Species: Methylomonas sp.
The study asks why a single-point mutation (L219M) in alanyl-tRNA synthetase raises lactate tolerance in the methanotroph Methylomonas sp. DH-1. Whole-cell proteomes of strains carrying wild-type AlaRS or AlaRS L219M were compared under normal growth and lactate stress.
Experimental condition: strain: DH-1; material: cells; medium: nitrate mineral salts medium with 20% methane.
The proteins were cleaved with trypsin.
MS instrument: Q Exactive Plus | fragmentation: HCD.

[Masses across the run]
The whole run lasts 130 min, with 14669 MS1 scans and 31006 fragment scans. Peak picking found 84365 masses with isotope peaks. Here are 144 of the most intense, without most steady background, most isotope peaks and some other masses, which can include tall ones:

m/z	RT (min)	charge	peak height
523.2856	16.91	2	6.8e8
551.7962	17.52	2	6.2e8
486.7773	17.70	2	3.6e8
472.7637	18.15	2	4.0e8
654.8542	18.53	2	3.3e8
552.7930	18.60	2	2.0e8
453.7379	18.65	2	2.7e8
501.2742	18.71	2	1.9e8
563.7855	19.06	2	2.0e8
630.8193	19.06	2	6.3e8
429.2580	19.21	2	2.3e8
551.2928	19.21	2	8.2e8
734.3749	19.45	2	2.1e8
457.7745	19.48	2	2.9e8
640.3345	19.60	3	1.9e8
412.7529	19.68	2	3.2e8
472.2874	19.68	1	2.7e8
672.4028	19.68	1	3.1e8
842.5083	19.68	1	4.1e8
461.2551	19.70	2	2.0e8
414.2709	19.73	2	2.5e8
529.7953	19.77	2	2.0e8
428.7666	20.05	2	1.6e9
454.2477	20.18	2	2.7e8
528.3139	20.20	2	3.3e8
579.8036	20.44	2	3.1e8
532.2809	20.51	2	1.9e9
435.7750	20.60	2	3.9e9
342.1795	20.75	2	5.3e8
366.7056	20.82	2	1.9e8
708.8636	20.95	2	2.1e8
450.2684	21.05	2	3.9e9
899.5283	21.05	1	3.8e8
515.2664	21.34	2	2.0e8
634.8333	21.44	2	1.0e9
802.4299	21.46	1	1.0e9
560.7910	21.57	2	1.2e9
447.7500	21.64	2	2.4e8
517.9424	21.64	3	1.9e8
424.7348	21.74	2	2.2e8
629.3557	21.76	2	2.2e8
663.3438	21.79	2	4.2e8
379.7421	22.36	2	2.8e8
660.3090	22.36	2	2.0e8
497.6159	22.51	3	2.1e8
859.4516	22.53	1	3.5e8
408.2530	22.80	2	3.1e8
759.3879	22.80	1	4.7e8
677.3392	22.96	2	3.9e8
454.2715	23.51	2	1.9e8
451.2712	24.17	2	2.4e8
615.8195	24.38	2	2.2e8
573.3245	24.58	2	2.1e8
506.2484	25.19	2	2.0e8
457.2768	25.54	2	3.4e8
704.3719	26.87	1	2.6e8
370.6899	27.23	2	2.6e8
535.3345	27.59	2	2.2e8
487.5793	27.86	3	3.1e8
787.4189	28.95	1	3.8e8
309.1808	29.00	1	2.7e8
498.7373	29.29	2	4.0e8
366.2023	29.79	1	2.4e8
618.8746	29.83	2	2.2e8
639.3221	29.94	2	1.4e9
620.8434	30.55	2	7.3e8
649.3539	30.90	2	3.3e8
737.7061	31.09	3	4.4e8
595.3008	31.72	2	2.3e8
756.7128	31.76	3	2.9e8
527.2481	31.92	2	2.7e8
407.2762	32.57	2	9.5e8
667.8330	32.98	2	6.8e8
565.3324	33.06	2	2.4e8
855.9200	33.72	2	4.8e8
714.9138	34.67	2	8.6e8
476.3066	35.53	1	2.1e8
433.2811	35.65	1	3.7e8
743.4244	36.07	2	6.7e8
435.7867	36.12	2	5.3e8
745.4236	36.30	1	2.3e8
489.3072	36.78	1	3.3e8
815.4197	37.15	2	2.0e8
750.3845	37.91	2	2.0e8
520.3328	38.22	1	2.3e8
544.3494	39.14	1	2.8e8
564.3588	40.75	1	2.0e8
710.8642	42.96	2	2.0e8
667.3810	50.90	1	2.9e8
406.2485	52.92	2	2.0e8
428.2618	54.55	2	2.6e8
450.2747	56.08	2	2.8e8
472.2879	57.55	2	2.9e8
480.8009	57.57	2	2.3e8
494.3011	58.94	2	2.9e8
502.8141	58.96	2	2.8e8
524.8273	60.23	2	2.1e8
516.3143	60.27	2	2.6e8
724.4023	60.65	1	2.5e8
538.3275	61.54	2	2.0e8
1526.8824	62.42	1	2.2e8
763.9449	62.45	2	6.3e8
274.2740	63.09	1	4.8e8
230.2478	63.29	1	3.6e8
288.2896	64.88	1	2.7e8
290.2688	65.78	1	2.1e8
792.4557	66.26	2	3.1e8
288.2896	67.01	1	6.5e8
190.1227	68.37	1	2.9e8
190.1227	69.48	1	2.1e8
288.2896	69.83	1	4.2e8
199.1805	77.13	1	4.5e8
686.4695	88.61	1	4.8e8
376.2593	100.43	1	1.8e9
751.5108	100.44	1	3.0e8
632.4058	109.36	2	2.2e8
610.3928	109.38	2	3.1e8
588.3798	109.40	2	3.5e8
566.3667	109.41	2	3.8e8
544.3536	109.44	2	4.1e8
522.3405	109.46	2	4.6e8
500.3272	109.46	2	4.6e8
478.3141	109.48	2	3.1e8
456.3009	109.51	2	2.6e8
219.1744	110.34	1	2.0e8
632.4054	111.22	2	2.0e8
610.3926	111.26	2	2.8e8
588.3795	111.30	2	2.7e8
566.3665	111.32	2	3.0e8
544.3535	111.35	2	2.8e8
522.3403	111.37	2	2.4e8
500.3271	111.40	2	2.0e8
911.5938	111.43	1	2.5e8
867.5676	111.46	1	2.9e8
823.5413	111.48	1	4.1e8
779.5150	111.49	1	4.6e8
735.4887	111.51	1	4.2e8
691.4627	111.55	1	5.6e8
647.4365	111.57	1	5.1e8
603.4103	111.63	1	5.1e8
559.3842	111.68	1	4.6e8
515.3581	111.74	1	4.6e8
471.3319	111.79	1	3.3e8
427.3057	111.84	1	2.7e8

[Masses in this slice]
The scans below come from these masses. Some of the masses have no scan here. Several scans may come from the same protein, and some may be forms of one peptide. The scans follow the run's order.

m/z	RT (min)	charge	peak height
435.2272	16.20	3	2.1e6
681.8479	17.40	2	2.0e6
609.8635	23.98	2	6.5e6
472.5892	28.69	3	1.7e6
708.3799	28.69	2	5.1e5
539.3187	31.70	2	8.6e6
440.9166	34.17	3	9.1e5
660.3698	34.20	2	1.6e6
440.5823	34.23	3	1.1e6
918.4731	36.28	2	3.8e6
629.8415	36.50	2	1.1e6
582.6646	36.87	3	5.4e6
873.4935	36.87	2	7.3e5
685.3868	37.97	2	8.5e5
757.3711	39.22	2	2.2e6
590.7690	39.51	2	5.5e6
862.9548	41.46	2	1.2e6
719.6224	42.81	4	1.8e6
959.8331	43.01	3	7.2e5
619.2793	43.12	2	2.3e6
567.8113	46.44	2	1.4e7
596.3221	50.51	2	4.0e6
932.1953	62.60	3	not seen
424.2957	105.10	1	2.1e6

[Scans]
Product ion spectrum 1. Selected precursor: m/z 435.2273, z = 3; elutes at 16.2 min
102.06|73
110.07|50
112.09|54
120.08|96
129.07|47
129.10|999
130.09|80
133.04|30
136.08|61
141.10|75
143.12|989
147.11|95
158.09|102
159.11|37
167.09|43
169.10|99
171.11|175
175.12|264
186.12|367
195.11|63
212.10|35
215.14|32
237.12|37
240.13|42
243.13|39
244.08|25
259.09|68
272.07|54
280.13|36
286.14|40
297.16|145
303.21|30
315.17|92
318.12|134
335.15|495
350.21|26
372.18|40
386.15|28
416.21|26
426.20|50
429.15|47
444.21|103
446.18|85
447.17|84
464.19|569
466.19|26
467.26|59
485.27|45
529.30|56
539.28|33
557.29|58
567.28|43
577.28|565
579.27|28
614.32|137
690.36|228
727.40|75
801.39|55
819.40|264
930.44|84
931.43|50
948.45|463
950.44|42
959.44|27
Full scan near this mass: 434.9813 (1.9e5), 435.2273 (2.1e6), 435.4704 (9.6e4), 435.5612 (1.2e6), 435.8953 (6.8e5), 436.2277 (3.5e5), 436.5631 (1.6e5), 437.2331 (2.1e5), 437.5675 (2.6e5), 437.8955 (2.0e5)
Shortlist:
* AVGKEEIIEC(+57.02)R (99%)
Labelled peaks: y1 = 175.12; y2 = 335.15; y3 = 464.19; y4 = 577.28; y5 = 690.36; y6 = 819.40; y7 = 948.45; y9(2+) = 567.28; b2 = 171.11; b5 = 485.27; b6 = 614.32; b7 = 727.40; y1-NH3 = 158.09; y2-NH3 = 318.12; y3-H2O = 446.18; y3-NH3 = 447.17; y6-H2O = 801.39; y7-H2O = 930.44; y7-NH3 = 931.43; b5-H2O = 467.26; a2 = 143.12; int(GK) = 186.12; int(EI-CO) = 215.14; int(EI) = 243.13; int(EE) = 259.09; int(GKE-H2O) = 297.16; int(GKE) = 315.17; int(EEI) = 372.18; int(GKEE) = 444.21; immonium E = 102.06; immonium R-NH3 = 112.09; immonium C(cam) = 133.04

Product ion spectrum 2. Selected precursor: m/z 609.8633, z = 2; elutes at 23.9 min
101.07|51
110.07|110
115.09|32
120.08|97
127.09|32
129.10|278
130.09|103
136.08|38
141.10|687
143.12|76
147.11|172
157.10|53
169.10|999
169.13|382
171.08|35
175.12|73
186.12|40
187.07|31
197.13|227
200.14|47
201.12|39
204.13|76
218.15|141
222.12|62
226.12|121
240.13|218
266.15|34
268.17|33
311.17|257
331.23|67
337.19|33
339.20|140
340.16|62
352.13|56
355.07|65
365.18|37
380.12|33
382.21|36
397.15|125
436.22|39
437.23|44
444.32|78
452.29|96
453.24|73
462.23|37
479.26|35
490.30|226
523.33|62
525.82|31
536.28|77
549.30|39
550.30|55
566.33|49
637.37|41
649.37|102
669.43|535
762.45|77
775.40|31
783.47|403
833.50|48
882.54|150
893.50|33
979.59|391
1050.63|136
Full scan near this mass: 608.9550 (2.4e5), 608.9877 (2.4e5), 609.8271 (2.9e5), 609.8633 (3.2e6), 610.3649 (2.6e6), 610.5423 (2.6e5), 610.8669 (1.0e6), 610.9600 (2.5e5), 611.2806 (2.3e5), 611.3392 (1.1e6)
Shortlist:
* APAPVNPQLLAK (99%)
Labelled peaks: y1 = 147.11; y2 = 218.15; y3 = 331.23; y4 = 444.32; y6 = 669.43; y7 = 783.47; y8 = 882.54; y9 = 979.59; y9(2+) = 490.30; y10 = 1050.63; y10(2+) = 525.82; b2 = 169.10; b3 = 240.13; b4 = 337.19; b6 = 550.30; b8 = 775.40; y1-H2O = 129.10; y1-NH3 = 130.09; y2-H2O = 200.14; y2-NH3 = 201.12; b3-H2O = 222.12; a2 = 141.10; int(PV-CO) = 169.13; int(PV) = 197.13; int(PQ) = 226.12; int(PAP) = 266.15; int(APV) = 268.17; int(PVN) = 311.17; int(PQL) = 339.20; int(NPQ) = 340.16; int(APVN) = 382.21; int(PQLL) = 452.29; int(NPQL) = 453.24; int(PAPVN) = 479.26; int(PQLLA) = 523.33; int(PVNPQ) = 536.28; int(PVNPQL) = 649.37; immonium Q = 101.07

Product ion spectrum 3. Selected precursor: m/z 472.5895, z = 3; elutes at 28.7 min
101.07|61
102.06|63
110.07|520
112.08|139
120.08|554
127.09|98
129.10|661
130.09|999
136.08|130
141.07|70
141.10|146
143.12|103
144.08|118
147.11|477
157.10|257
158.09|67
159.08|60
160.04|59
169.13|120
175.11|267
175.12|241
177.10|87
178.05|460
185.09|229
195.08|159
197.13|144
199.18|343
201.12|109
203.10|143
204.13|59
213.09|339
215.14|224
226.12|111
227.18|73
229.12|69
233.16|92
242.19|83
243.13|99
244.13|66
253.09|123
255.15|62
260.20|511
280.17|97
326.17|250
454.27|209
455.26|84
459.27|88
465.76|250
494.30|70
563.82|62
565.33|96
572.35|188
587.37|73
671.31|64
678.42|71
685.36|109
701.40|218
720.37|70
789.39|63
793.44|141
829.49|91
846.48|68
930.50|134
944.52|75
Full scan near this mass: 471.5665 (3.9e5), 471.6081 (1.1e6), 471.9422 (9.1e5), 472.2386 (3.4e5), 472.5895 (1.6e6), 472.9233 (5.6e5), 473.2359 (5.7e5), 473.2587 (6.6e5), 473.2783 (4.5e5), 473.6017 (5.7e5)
Shortlist:
* TTSPVHDIASFIK (99%)
Labelled peaks: y1 = 147.11; y2 = 260.20; y3(2+) = 204.13; y4 = 494.30; y5 = 565.33; y6 = 678.42; y7 = 793.44; y8 = 930.50; y8(2+) = 465.76; y10(2+) = 563.82; b2 = 203.10; y1-H2O = 129.10; y1-NH3 = 130.09; y2-H2O = 242.19; b2-H2O = 185.09; a2 = 175.11; int(AS-H2O) = 141.07; int(AS) = 159.08; int(PV-CO) = 169.13; int(PV) = 197.13; int(DI-CO) = 201.12; int(DI) = 229.12; int(HD) = 253.09; immonium H = 110.07; immonium F = 120.08

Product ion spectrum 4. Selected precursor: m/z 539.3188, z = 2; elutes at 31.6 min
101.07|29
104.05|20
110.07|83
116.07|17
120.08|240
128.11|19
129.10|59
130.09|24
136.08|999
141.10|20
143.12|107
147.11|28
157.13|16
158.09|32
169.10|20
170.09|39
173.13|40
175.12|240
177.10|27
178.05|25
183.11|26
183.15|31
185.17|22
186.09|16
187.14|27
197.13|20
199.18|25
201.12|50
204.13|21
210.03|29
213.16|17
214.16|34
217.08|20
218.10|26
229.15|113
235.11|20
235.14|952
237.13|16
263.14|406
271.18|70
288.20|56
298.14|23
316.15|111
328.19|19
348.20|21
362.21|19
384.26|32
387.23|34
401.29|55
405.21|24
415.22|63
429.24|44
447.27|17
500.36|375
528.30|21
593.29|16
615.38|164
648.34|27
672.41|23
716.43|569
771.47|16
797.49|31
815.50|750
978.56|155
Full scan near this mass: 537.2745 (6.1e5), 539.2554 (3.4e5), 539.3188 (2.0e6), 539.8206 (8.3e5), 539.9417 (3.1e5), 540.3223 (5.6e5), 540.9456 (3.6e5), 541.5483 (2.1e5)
Shortlist:
* VYVTDVILR (99%)
Labelled peaks: y1 = 175.12; y2 = 288.20; y3 = 401.29; y4 = 500.36; y5 = 615.38; y6 = 716.43; y7 = 815.50; y8 = 978.56; b2 = 263.14; b3 = 362.21; y1-NH3 = 158.09; y2-NH3 = 271.18; y3-NH3 = 384.26; y7-H2O = 797.49; a2 = 235.14; int(VT-CO) = 173.13; int(VT-H2O) = 183.11; int(VI-CO) = 185.17; int(VT) = 201.12; int(VI) = 213.16; int(TD) = 217.08; int(VTD-H2O) = 298.14; int(VTD) = 316.15; int(DVI) = 328.19; int(VTDV) = 415.22; int(TDVI) = 429.24; immonium Y = 136.08

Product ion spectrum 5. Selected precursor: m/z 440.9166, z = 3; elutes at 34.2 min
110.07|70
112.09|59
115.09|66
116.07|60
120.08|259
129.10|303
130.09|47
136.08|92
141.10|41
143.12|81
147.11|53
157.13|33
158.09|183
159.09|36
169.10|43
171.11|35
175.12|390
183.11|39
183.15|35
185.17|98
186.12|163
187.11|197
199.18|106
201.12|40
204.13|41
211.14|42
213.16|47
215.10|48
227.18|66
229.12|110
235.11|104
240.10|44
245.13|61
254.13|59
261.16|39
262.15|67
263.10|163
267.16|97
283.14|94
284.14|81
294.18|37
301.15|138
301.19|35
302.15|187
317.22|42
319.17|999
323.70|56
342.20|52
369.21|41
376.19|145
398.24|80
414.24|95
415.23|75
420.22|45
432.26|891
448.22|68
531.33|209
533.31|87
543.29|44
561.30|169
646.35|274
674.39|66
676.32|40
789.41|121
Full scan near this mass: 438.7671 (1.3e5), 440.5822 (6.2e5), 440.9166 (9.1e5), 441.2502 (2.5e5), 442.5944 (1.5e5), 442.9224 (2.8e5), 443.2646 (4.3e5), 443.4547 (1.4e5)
Shortlist:
* GKDFLLDVIGSR as its M+1 isotope (99%)
Labelled peaks: y1 = 175.12; y2 = 262.15; y3 = 319.17; y4 = 432.26; y5 = 531.33; y6 = 646.35; b2 = 186.12; b3 = 301.15; b4 = 448.22; b5 = 561.30; b6 = 674.39; b7 = 789.41; y1-NH3 = 158.09; y2-NH3 = 245.13; y3-NH3 = 302.15; y4-NH3 = 415.23; b2-NH3 = 169.10; b3-H2O = 283.14; b5-H2O = 543.29; a4 = 420.22; a5 = 533.31; int(IG-CO) = 143.12; int(IG) = 171.11; int(VI-CO) = 185.17; int(DV-CO) = 187.11; int(LL-CO) = 199.18; int(LD-CO) = 201.12; int(VI) = 213.16; int(DV) = 215.10; int(LL) = 227.18; int(LD) = 229.12; int(DF-CO) = 235.11; int(FL) = 261.16; int(DF) = 263.10; int(LLD) = 342.20; int(DFL) = 376.19; immonium R-NH3 = 112.09; immonium F = 120.08

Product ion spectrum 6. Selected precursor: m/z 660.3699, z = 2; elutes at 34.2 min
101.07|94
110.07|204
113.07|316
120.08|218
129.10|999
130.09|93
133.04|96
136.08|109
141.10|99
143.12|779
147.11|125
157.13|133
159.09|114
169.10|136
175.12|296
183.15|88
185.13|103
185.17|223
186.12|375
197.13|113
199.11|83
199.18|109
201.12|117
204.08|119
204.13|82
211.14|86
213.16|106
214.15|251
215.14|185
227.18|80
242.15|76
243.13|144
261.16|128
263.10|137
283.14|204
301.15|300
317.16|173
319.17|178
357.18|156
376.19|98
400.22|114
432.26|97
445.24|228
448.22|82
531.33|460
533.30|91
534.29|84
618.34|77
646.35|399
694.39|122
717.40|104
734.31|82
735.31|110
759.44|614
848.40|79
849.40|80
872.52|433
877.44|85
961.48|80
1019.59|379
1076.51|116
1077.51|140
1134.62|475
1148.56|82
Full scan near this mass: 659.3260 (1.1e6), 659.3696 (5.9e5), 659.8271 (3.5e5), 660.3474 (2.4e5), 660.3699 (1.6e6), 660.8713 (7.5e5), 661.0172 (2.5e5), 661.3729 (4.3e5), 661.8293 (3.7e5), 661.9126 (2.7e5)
Shortlist:
* GKDFLLDVIGSR (99%)
Labelled peaks: y1 = 175.12; y4 = 432.26; y5 = 531.33; y6 = 646.35; y7 = 759.44; y8 = 872.52; y9 = 1019.59; y10 = 1134.62; b2 = 186.12; b3 = 301.15; b4 = 448.22; b2-NH3 = 169.10; b3-H2O = 283.14; int(DFL) = 376.19; immonium F = 120.08

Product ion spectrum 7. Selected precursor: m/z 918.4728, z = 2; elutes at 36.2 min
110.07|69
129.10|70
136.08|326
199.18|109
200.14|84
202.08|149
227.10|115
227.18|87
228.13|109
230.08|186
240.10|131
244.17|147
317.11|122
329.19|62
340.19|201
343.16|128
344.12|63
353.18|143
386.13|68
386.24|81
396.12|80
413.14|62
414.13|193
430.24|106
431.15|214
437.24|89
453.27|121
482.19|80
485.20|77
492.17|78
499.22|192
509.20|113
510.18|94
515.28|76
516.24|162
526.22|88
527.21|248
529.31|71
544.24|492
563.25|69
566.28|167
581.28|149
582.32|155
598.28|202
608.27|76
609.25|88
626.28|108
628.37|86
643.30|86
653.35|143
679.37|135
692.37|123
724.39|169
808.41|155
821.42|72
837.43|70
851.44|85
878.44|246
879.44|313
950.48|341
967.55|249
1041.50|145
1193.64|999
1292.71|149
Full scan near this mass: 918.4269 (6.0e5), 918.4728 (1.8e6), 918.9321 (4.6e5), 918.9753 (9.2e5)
Shortlist:
* SNDNLVPEPLELEAAPK (99%)
Labelled peaks: y2 = 244.17; y4 = 386.24; y5 = 515.28; y6 = 628.37; y9 = 967.55; y11 = 1193.64; y12 = 1292.71; b2 = 202.08; b3 = 317.11; b4 = 431.15; b5 = 544.24; b6 = 643.30; y1-H2O = 129.10; b4-H2O = 413.14; b4-NH3 = 414.13; b5-H2O = 526.22; b5-NH3 = 527.21; b6-NH3 = 626.28; a5 = 516.24; int(EPL) = 340.19; int(DNL) = 343.16; int(NDN) = 344.12; int(PEPL) = 437.24; int(PLEL) = 453.27; int(PEPLE) = 566.28; int(PLELEA) = 653.35; int(PEPLEL) = 679.37

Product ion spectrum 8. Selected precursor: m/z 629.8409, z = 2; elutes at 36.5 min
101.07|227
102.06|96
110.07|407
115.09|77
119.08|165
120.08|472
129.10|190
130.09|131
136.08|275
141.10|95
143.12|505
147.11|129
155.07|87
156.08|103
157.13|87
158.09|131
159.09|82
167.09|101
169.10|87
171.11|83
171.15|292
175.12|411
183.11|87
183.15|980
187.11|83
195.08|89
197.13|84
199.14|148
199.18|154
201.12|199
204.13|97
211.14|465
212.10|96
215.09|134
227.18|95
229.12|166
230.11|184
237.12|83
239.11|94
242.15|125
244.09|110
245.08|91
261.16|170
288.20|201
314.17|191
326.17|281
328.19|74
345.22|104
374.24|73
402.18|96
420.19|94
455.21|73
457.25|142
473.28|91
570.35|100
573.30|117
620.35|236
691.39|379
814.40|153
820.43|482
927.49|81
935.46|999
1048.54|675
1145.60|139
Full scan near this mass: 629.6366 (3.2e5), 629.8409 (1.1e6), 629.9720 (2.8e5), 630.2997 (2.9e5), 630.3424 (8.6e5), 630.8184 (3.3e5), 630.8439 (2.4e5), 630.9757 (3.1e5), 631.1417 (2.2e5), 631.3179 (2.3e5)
Shortlist:
* LPLDEAFQGLR (50%)
* LPIDEAFQGLR (50%)
These differ only by I and L, which have the same mass.
Labelled peaks (top candidate): y1 = 175.12; y2 = 288.20; y3 = 345.22; y4 = 473.28; y5 = 620.35; y6 = 691.39; y7 = 820.43; y8 = 935.46; y9 = 1048.54; y10 = 1145.60; y10(2+) = 573.30; b2 = 211.14; y1-NH3 = 158.09; a2 = 183.15; int(GL-CO) = 143.12; int(GL) = 171.11; int(LD-CO) = 201.12; int(LD) = 229.12; int(DE) = 245.08; int(PLD) = 326.17; int(PLDE) = 455.21; immonium Q = 101.07; immonium E = 102.06; immonium F = 120.08

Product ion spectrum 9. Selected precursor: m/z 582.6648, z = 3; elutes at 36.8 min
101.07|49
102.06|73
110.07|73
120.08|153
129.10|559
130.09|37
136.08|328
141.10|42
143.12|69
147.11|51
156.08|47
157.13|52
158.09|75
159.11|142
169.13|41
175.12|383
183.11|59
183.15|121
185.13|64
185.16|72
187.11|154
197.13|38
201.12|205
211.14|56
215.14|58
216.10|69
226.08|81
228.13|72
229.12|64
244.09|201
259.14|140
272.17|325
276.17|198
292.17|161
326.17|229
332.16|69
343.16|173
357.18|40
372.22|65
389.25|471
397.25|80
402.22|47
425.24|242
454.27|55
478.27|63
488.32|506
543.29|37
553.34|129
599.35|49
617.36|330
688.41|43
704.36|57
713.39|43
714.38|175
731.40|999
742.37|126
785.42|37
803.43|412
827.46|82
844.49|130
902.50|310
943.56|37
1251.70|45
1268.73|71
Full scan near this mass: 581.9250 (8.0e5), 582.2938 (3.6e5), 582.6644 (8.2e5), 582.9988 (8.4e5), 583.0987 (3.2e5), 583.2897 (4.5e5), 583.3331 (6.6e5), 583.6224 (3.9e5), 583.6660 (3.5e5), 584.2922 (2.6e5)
Shortlist:
* VSYKPIDVINEVITR (99%)
Labelled peaks: y1 = 175.12; y2 = 276.17; y3 = 389.25; y4 = 488.32; y5 = 617.36; y6 = 731.40; y7 = 844.49; y8 = 943.56; y11 = 1268.73; b2 = 187.11; b4 = 478.27; b6 = 688.41; b7 = 803.43; b7(2+) = 402.22; b8 = 902.50; y1-NH3 = 158.09; y2-NH3 = 259.14; y3-NH3 = 372.22; y5-H2O = 599.35; y6-H2O = 713.39; y6-NH3 = 714.38; y7-NH3 = 827.46; y11-NH3 = 1251.70; b3-H2O = 332.16; b7-H2O = 785.42; a2 = 159.11; int(PI-CO) = 183.15; int(IT-H2O) = 197.13; int(ID-CO) = 201.12; int(PI) = 211.14; int(IT) = 215.14; int(NE-CO) = 216.10; int(NE-H2O) = 226.08; int(IN) = 228.13; int(ID) = 229.12; int(NE) = 244.09; int(YK) = 292.17; int(PID) = 326.17; int(NEV) = 343.16; int(INE) = 357.18; int(PIDV) = 425.24; int(KPID) = 454.27; immonium E = 102.06; immonium Y = 136.08

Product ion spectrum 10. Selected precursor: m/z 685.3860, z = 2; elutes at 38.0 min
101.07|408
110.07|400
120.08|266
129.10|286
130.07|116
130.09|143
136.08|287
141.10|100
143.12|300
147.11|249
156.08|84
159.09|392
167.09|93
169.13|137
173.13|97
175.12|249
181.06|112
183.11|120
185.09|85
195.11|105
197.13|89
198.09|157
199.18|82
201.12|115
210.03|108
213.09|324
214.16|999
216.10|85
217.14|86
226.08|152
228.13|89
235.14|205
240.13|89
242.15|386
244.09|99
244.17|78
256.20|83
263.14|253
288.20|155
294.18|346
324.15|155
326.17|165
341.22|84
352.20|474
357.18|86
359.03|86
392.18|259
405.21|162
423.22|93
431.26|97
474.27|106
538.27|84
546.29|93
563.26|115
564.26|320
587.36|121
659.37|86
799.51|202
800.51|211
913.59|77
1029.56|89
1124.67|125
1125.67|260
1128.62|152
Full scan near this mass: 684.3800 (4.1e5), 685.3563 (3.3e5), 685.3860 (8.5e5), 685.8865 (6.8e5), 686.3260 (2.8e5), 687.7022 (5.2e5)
Shortlist:
* (+57.02)-AIVEQLLDNAVK (65%)
Labelled peaks: y1 = 147.11; y4 = 431.26; y5 = 546.29; y6 = 659.37; y9 = 1029.56; y10 = 1128.62; b2 = 242.15; b3 = 341.22; y1-H2O = 129.10; y1-NH3 = 130.09; a1 = 101.07; a2 = 214.16; int(VEQ) = 357.18

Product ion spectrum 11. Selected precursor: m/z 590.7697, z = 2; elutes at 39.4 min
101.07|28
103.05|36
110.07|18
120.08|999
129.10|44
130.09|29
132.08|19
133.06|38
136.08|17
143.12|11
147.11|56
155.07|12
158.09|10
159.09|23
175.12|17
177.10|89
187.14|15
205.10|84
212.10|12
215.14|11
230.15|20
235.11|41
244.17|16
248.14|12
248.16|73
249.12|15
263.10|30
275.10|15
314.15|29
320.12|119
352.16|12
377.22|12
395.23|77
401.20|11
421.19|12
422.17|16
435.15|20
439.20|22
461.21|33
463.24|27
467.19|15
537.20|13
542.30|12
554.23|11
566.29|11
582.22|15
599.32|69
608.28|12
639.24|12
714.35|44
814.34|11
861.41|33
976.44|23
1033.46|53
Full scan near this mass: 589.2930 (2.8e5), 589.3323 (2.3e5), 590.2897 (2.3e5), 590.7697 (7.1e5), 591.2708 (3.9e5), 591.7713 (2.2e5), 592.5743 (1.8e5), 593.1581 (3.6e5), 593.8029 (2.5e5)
Shortlist:
* FGDFDGFFTK (99%)
Labelled peaks: y1 = 147.11; y2 = 248.16; y3 = 395.23; y4 = 542.30; y5 = 599.32; y6 = 714.35; y7 = 861.41; y8 = 976.44; y9 = 1033.46; b2 = 205.10; b3 = 320.12; b4 = 467.19; b5 = 582.22; b6 = 639.24; y1-H2O = 129.10; y1-NH3 = 130.09; y2-H2O = 230.15; y3-H2O = 377.22; a2 = 177.10; a4 = 439.20; a5 = 554.23; int(DF-CO) = 235.11; int(FT) = 249.12; int(DF) = 263.10; int(GFF) = 352.16; int(GDFD) = 435.15; immonium F = 120.08

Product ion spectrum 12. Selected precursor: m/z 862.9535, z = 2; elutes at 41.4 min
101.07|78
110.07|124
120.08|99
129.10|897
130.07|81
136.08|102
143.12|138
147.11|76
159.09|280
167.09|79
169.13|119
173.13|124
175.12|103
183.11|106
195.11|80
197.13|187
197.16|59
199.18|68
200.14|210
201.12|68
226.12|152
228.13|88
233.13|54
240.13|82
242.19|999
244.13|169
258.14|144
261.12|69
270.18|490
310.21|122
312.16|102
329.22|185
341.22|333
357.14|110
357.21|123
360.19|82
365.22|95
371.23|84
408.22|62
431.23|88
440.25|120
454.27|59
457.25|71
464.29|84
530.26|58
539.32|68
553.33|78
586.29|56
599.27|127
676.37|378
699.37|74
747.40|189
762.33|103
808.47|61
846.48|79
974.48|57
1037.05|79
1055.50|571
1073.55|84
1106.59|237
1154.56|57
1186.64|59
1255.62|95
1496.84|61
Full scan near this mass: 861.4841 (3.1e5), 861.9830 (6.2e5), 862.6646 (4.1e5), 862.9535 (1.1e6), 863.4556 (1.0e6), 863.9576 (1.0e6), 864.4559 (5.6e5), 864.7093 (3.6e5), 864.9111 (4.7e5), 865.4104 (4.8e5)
Shortlist:
* VSGLITVPGSDLEYFK (90%)
Labelled peaks: y1 = 147.11; y3 = 457.25; y4 = 586.29; y5 = 699.37; y9 = 1055.50; y10 = 1154.56; y11 = 1255.62; b3 = 244.13; b4 = 357.21; y1-H2O = 129.10; b3-H2O = 226.12; b6-H2O = 553.33; a4 = 329.22; immonium F = 120.08; immonium Y = 136.08

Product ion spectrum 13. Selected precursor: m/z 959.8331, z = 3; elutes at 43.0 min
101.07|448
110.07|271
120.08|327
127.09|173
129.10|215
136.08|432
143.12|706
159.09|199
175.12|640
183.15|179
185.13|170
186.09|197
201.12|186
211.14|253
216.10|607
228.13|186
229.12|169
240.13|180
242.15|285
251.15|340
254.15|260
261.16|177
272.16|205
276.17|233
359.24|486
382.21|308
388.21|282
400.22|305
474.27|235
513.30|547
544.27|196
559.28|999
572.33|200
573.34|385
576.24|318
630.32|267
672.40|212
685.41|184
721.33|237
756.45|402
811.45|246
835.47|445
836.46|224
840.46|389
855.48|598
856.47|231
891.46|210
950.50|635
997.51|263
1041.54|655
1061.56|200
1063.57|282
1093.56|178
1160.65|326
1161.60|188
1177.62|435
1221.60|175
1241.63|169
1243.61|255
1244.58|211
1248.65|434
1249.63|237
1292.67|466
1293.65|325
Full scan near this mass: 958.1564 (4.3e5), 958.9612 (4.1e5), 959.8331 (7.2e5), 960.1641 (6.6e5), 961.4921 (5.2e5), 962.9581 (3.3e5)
Shortlist:
* LHHLALAVADGETGNQANIDYVVDAIR as its M+2 isotope (98%)
Labelled peaks: y1 = 175.12; y3 = 359.24; y4 = 474.27; y5 = 573.34; y6 = 672.40; y7 = 835.47; y8 = 950.50; y9 = 1063.57; y10 = 1177.62; y11 = 1248.65; b2 = 251.15; b3 = 388.21; b5 = 572.33; b6 = 685.41; b7 = 756.45; b4-H2O(2+) = 242.15; immonium Q = 101.07; immonium H = 110.07; immonium Y = 136.08

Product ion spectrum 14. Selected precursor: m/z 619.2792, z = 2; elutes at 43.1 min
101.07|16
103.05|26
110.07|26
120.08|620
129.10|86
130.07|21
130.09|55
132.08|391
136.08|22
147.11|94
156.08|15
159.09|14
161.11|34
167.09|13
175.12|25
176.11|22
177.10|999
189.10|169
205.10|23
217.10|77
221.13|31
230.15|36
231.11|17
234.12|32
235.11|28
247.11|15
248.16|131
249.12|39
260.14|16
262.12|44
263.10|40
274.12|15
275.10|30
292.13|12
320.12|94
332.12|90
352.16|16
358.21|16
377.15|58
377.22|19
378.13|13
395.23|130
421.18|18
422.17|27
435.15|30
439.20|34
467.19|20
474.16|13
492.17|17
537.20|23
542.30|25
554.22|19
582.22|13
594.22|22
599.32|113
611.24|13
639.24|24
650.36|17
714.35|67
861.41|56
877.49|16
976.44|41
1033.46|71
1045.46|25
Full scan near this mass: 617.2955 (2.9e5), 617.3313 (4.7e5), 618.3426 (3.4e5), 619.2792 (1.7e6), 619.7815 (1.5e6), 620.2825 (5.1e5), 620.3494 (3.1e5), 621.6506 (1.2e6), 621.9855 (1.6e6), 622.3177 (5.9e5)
Compared with scan 11, the neutral mass is about 57.02 Da heavier. Recurring here: scan 11's y2, y3, y4, y5, y6, y7, y8 and y9. Shifted by that mass: scan 11's b2 to 262.12, b3 to 377.15, b5 to 639.24.
Shortlist:
* (+57.02)-FGDFDGFFTK (85%)
Labelled peaks: y1 = 147.11; y2 = 248.16; y3 = 395.23; y4 = 542.30; y5 = 599.32; y6 = 714.35; y7 = 861.41; y8 = 976.44; y9 = 1033.46; b1 = 205.10; b2 = 262.12; b3 = 377.15; b5 = 639.24; y1-H2O = 129.10; y1-NH3 = 130.09; y2-H2O = 230.15; y3-H2O = 377.22; a1 = 177.10; a2 = 234.12; a5 = 611.24; int(FT-CO) = 221.13; int(FT-H2O) = 231.11; int(DF-CO) = 235.11; int(FT) = 249.12; int(DF) = 263.10; int(GDF) = 320.12; int(GFF) = 352.16; int(DFD) = 378.13; int(GDFD) = 435.15; int(FDGF) = 467.19; immonium F = 120.08

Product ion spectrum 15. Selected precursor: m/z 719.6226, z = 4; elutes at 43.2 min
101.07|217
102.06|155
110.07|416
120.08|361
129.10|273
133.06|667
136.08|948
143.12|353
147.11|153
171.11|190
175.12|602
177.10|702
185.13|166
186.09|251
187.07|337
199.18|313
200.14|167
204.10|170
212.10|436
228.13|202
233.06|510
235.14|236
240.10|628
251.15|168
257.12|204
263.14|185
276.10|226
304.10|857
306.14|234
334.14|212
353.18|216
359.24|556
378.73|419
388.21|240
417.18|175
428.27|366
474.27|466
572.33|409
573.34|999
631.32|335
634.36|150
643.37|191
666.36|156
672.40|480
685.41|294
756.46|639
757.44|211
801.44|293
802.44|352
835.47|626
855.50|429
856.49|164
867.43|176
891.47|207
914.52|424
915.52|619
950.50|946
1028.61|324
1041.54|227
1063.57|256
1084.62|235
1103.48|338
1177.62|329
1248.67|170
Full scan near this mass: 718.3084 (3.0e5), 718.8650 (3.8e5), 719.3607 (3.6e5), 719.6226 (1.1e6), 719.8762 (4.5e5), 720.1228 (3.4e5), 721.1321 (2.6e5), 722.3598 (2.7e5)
Shortlist:
* LHHLALAVADGETGNQANIDYVVDAIR (99%)
Labelled peaks: y1 = 175.12; y3 = 359.24; y4 = 474.27; y5 = 573.34; y6 = 672.40; y7 = 835.47; y8 = 950.50; y9 = 1063.57; y10 = 1177.62; y11 = 1248.67; b2 = 251.15; b3 = 388.21; b5 = 572.33; b6 = 685.41; b7 = 756.46; b7(2+) = 378.73; b8(2+) = 428.27; int(AV-CO) = 143.12; int(AV) = 171.11; int(LA) = 185.13; int(AN) = 186.09; int(AD) = 187.07; int(NI-CO) = 200.14; int(NI) = 228.13; int(YV-CO) = 235.14; int(YV) = 263.14; immonium Q = 101.07; immonium E = 102.06; immonium H = 110.07; immonium Y = 136.08

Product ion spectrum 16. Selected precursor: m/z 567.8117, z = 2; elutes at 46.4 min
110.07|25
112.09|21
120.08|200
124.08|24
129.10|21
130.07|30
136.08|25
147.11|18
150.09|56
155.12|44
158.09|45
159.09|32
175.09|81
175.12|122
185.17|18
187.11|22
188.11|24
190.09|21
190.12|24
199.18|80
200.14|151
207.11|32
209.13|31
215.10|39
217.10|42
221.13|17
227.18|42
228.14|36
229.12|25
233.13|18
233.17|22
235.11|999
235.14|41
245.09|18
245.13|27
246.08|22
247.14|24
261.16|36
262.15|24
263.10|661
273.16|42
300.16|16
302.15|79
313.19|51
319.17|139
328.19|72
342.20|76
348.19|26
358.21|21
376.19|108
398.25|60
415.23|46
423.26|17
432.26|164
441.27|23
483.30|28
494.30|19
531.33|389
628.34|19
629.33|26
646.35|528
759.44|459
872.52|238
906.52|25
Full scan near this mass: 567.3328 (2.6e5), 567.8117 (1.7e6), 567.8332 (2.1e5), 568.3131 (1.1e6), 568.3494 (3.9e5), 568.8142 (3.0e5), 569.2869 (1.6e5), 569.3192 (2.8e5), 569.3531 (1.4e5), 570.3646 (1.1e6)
Against scan 6, the neutral mass is about 185.12 Da lighter. The peaks in common include scan 6's y1, y4, y5, y6, y7 and y8. Moved by the same mass: scan 6's b4 to 263.10 (b2 here).
Shortlist:
* DFLLDVIGSR (99%)
Labelled peaks: y1 = 175.12; y2 = 262.15; y3 = 319.17; y4 = 432.26; y5 = 531.33; y6 = 646.35; y7 = 759.44; y8 = 872.52; b2 = 263.10; b3 = 376.19; y1-NH3 = 158.09; y2-NH3 = 245.13; y3-NH3 = 302.15; y4-NH3 = 415.23; y6-H2O = 628.34; y6-NH3 = 629.33; b2-H2O = 245.09; a2 = 235.11; a3 = 348.19; int(DV-CO) = 187.11; int(LL-CO) = 199.18; int(DV) = 215.10; int(LL) = 227.18; int(LD) = 229.12; int(FL-CO) = 233.17; int(FL) = 261.16; int(LDV) = 328.19; int(LLD) = 342.20; int(LLDV) = 441.27; immonium R-NH3 = 112.09; immonium F = 120.08

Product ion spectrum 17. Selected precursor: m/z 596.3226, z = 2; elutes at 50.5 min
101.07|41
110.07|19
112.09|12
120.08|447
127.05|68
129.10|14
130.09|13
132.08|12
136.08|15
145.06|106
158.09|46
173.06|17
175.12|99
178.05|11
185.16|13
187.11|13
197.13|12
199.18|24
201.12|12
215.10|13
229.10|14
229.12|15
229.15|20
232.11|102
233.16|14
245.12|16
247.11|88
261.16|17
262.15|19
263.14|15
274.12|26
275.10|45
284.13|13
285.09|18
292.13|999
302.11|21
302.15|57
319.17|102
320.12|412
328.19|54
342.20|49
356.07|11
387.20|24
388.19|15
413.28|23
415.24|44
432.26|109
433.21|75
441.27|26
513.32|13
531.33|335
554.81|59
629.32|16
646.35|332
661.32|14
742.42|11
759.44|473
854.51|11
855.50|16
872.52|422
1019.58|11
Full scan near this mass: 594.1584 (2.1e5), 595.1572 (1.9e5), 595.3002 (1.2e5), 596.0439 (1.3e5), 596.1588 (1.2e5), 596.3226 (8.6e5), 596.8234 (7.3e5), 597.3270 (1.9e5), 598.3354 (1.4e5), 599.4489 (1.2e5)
Compared with scan 16, the neutral mass is about 57.02 Da heavier. Recurring here: that scan's y1, y2, y3, y4, y5, y6, y7 and y8. Moved by the same mass: scan 16's b2 to 320.12, b3 to 433.21.
Shortlist:
* (+57.02)-DFLLDVIGSR (85%)
* D(+57.02)FLLDVIGSR (5%)
The fragments leave the site open.
Labelled peaks (top candidate): y1 = 175.12; y2 = 262.15; y3 = 319.17; y4 = 432.26; y5 = 531.33; y6 = 646.35; y7 = 759.44; y8 = 872.52; y9 = 1019.58; b1 = 173.06; b2 = 320.12; b3 = 433.21; b5 = 661.32; y1-NH3 = 158.09; y2-NH3 = 245.12; y3-NH3 = 302.15; y5-H2O = 513.32; y6-NH3 = 629.32; y8-H2O = 854.51; b2-H2O = 302.11; a1 = 145.06; a2 = 292.13; int(DV-CO) = 187.11; int(LD-CO) = 201.12; int(DV) = 215.10; int(LD) = 229.12; int(FL-CO) = 233.16; int(FL) = 261.16; int(LDV) = 328.19; int(LLD) = 342.20; int(LLDV) = 441.27; immonium R-NH3 = 112.09; immonium F = 120.08

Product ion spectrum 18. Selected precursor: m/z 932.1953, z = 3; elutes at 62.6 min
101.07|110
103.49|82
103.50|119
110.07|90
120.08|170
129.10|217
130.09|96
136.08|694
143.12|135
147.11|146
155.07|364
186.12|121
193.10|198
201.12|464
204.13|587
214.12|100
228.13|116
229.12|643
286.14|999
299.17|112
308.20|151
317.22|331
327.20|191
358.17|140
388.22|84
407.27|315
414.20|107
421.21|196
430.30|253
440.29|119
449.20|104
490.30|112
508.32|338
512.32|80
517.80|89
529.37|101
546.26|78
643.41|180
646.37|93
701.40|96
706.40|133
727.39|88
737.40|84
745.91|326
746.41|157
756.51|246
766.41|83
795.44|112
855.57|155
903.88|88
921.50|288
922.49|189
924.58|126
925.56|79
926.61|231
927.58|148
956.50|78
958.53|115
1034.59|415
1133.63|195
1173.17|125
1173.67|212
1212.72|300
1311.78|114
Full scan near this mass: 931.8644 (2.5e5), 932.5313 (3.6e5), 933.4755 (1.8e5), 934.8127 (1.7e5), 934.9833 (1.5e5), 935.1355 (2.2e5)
Shortlist:
* DLGYPPLVTPTSQIVGTQAVLNVLIGK as its M+1 isotope (90%)
* DLGYPPLVTPTSQ(+0.98)IVGTQAVLNVLIGK (5%)
Deamidation and a 13C precursor both add about 1 Da.
Labelled peaks (top candidate): y1 = 147.11; y2 = 204.13; y3 = 317.22; y4 = 430.30; y5 = 529.37; y6 = 643.41; y7 = 756.51; y8 = 855.57; y9 = 926.61; y12 = 1212.72; y13 = 1311.78; b2 = 229.12; b3 = 286.14; b4 = 449.20; b5 = 546.26; b9 = 956.50; y1-H2O = 129.10; y1-NH3 = 130.09; y2-H2O = 186.12; a2 = 201.12; a4 = 421.21; int(NV) = 214.12; int(LN) = 228.13; int(QAV) = 299.17; int(PPL) = 308.20; int(VLN) = 327.20; int(GTQA) = 358.17; int(PPLV) = 407.27; int(PTSQ) = 414.20; int(LNVL) = 440.29; immonium Q = 101.07; immonium Y = 136.08

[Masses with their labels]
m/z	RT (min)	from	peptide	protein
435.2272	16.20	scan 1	AVGKEEIIEC(+57.02)R	Pyruvate carboxylase subunit B (A0A291IPC7)
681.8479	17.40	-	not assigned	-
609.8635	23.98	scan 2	APAPVNPQLLAK	Pyruvate carboxylase subunit B (A0A291IPC7)
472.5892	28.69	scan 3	TTSPVHDIASFIK	Pyruvate carboxylase subunit B (A0A291IPC7)
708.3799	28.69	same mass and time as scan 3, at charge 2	TTSPVHDIASFIK	Pyruvate carboxylase subunit B (A0A291IPC7)
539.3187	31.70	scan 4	VYVTDVILR	Pyruvate carboxylase subunit B (A0A291IPC7)
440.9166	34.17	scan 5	GKDFLLDVIGSR as its M+1 isotope	Uncharacterized protein (A0A291ILU5)
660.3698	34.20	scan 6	GKDFLLDVIGSR	Uncharacterized protein (A0A291ILU5)
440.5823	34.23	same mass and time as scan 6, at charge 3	GKDFLLDVIGSR	Uncharacterized protein (A0A291ILU5)
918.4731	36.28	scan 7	SNDNLVPEPLELEAAPK	Pyruvate carboxylase subunit B (A0A291IPC7)
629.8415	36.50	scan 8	LPLDEAFQGLR (I or L uncertain)	histidine kinase (A0AA91DG00)
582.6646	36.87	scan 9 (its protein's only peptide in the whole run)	VSYKPIDVINEVITR	Histidine kinase (A0A177PDM2) (rests on one peptide)
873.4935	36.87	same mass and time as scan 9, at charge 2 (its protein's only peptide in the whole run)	VSYKPIDVINEVITR	Histidine kinase (A0A177PDM2) (rests on one peptide)
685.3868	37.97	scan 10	(+57.02)-AIVEQLLDNAVK (uncertain)	histidine kinase (A0AA91DG00), if the peptide is right
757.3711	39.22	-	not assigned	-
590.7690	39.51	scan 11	FGDFDGFFTK	Uncharacterized protein (A0A291ILU5)
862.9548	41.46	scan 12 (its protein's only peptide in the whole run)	VSGLITVPGSDLEYFK	bamA (rests on one peptide)
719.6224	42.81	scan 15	LHHLALAVADGETGNQANIDYVVDAIR	Uncharacterized protein (A0A291ILU5)
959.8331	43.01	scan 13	LHHLALAVADGETGNQANIDYVVDAIR as its M+2 isotope	Uncharacterized protein (A0A291ILU5)
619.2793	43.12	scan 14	(+57.02)-FGDFDGFFTK	Uncharacterized protein (A0A291ILU5)
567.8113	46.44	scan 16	DFLLDVIGSR	Uncharacterized protein (A0A291ILU5)
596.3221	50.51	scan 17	(+57.02)-DFLLDVIGSR (site uncertain)	Uncharacterized protein (A0A291ILU5)
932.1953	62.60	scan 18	DLGYPPLVTPTSQIVGTQAVLNVLIGK as its M+1 isotope	Pyruvate carboxylase subunit B (A0A291IPC7)
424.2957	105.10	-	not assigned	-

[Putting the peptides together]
- Scans 1, 2, 3, 4, 7 and 18: 6 peptides of Pyruvate carboxylase subunit B (A1356_00265, A0A291IPC7, Methylomonas koyamae). These scans cover residues 4-12, 146-158, 330-356, 376-398 and 442-458 of its 607 residues.
- Scans 5, 6, 11, 13, 14, 15, 16 and 17: 4 peptides of Uncharacterized protein (A1356_02610, A0A291ILU5, Methylomonas koyamae). These scans cover residues 312-338, 341-352 and 377-386 of its 418 residues.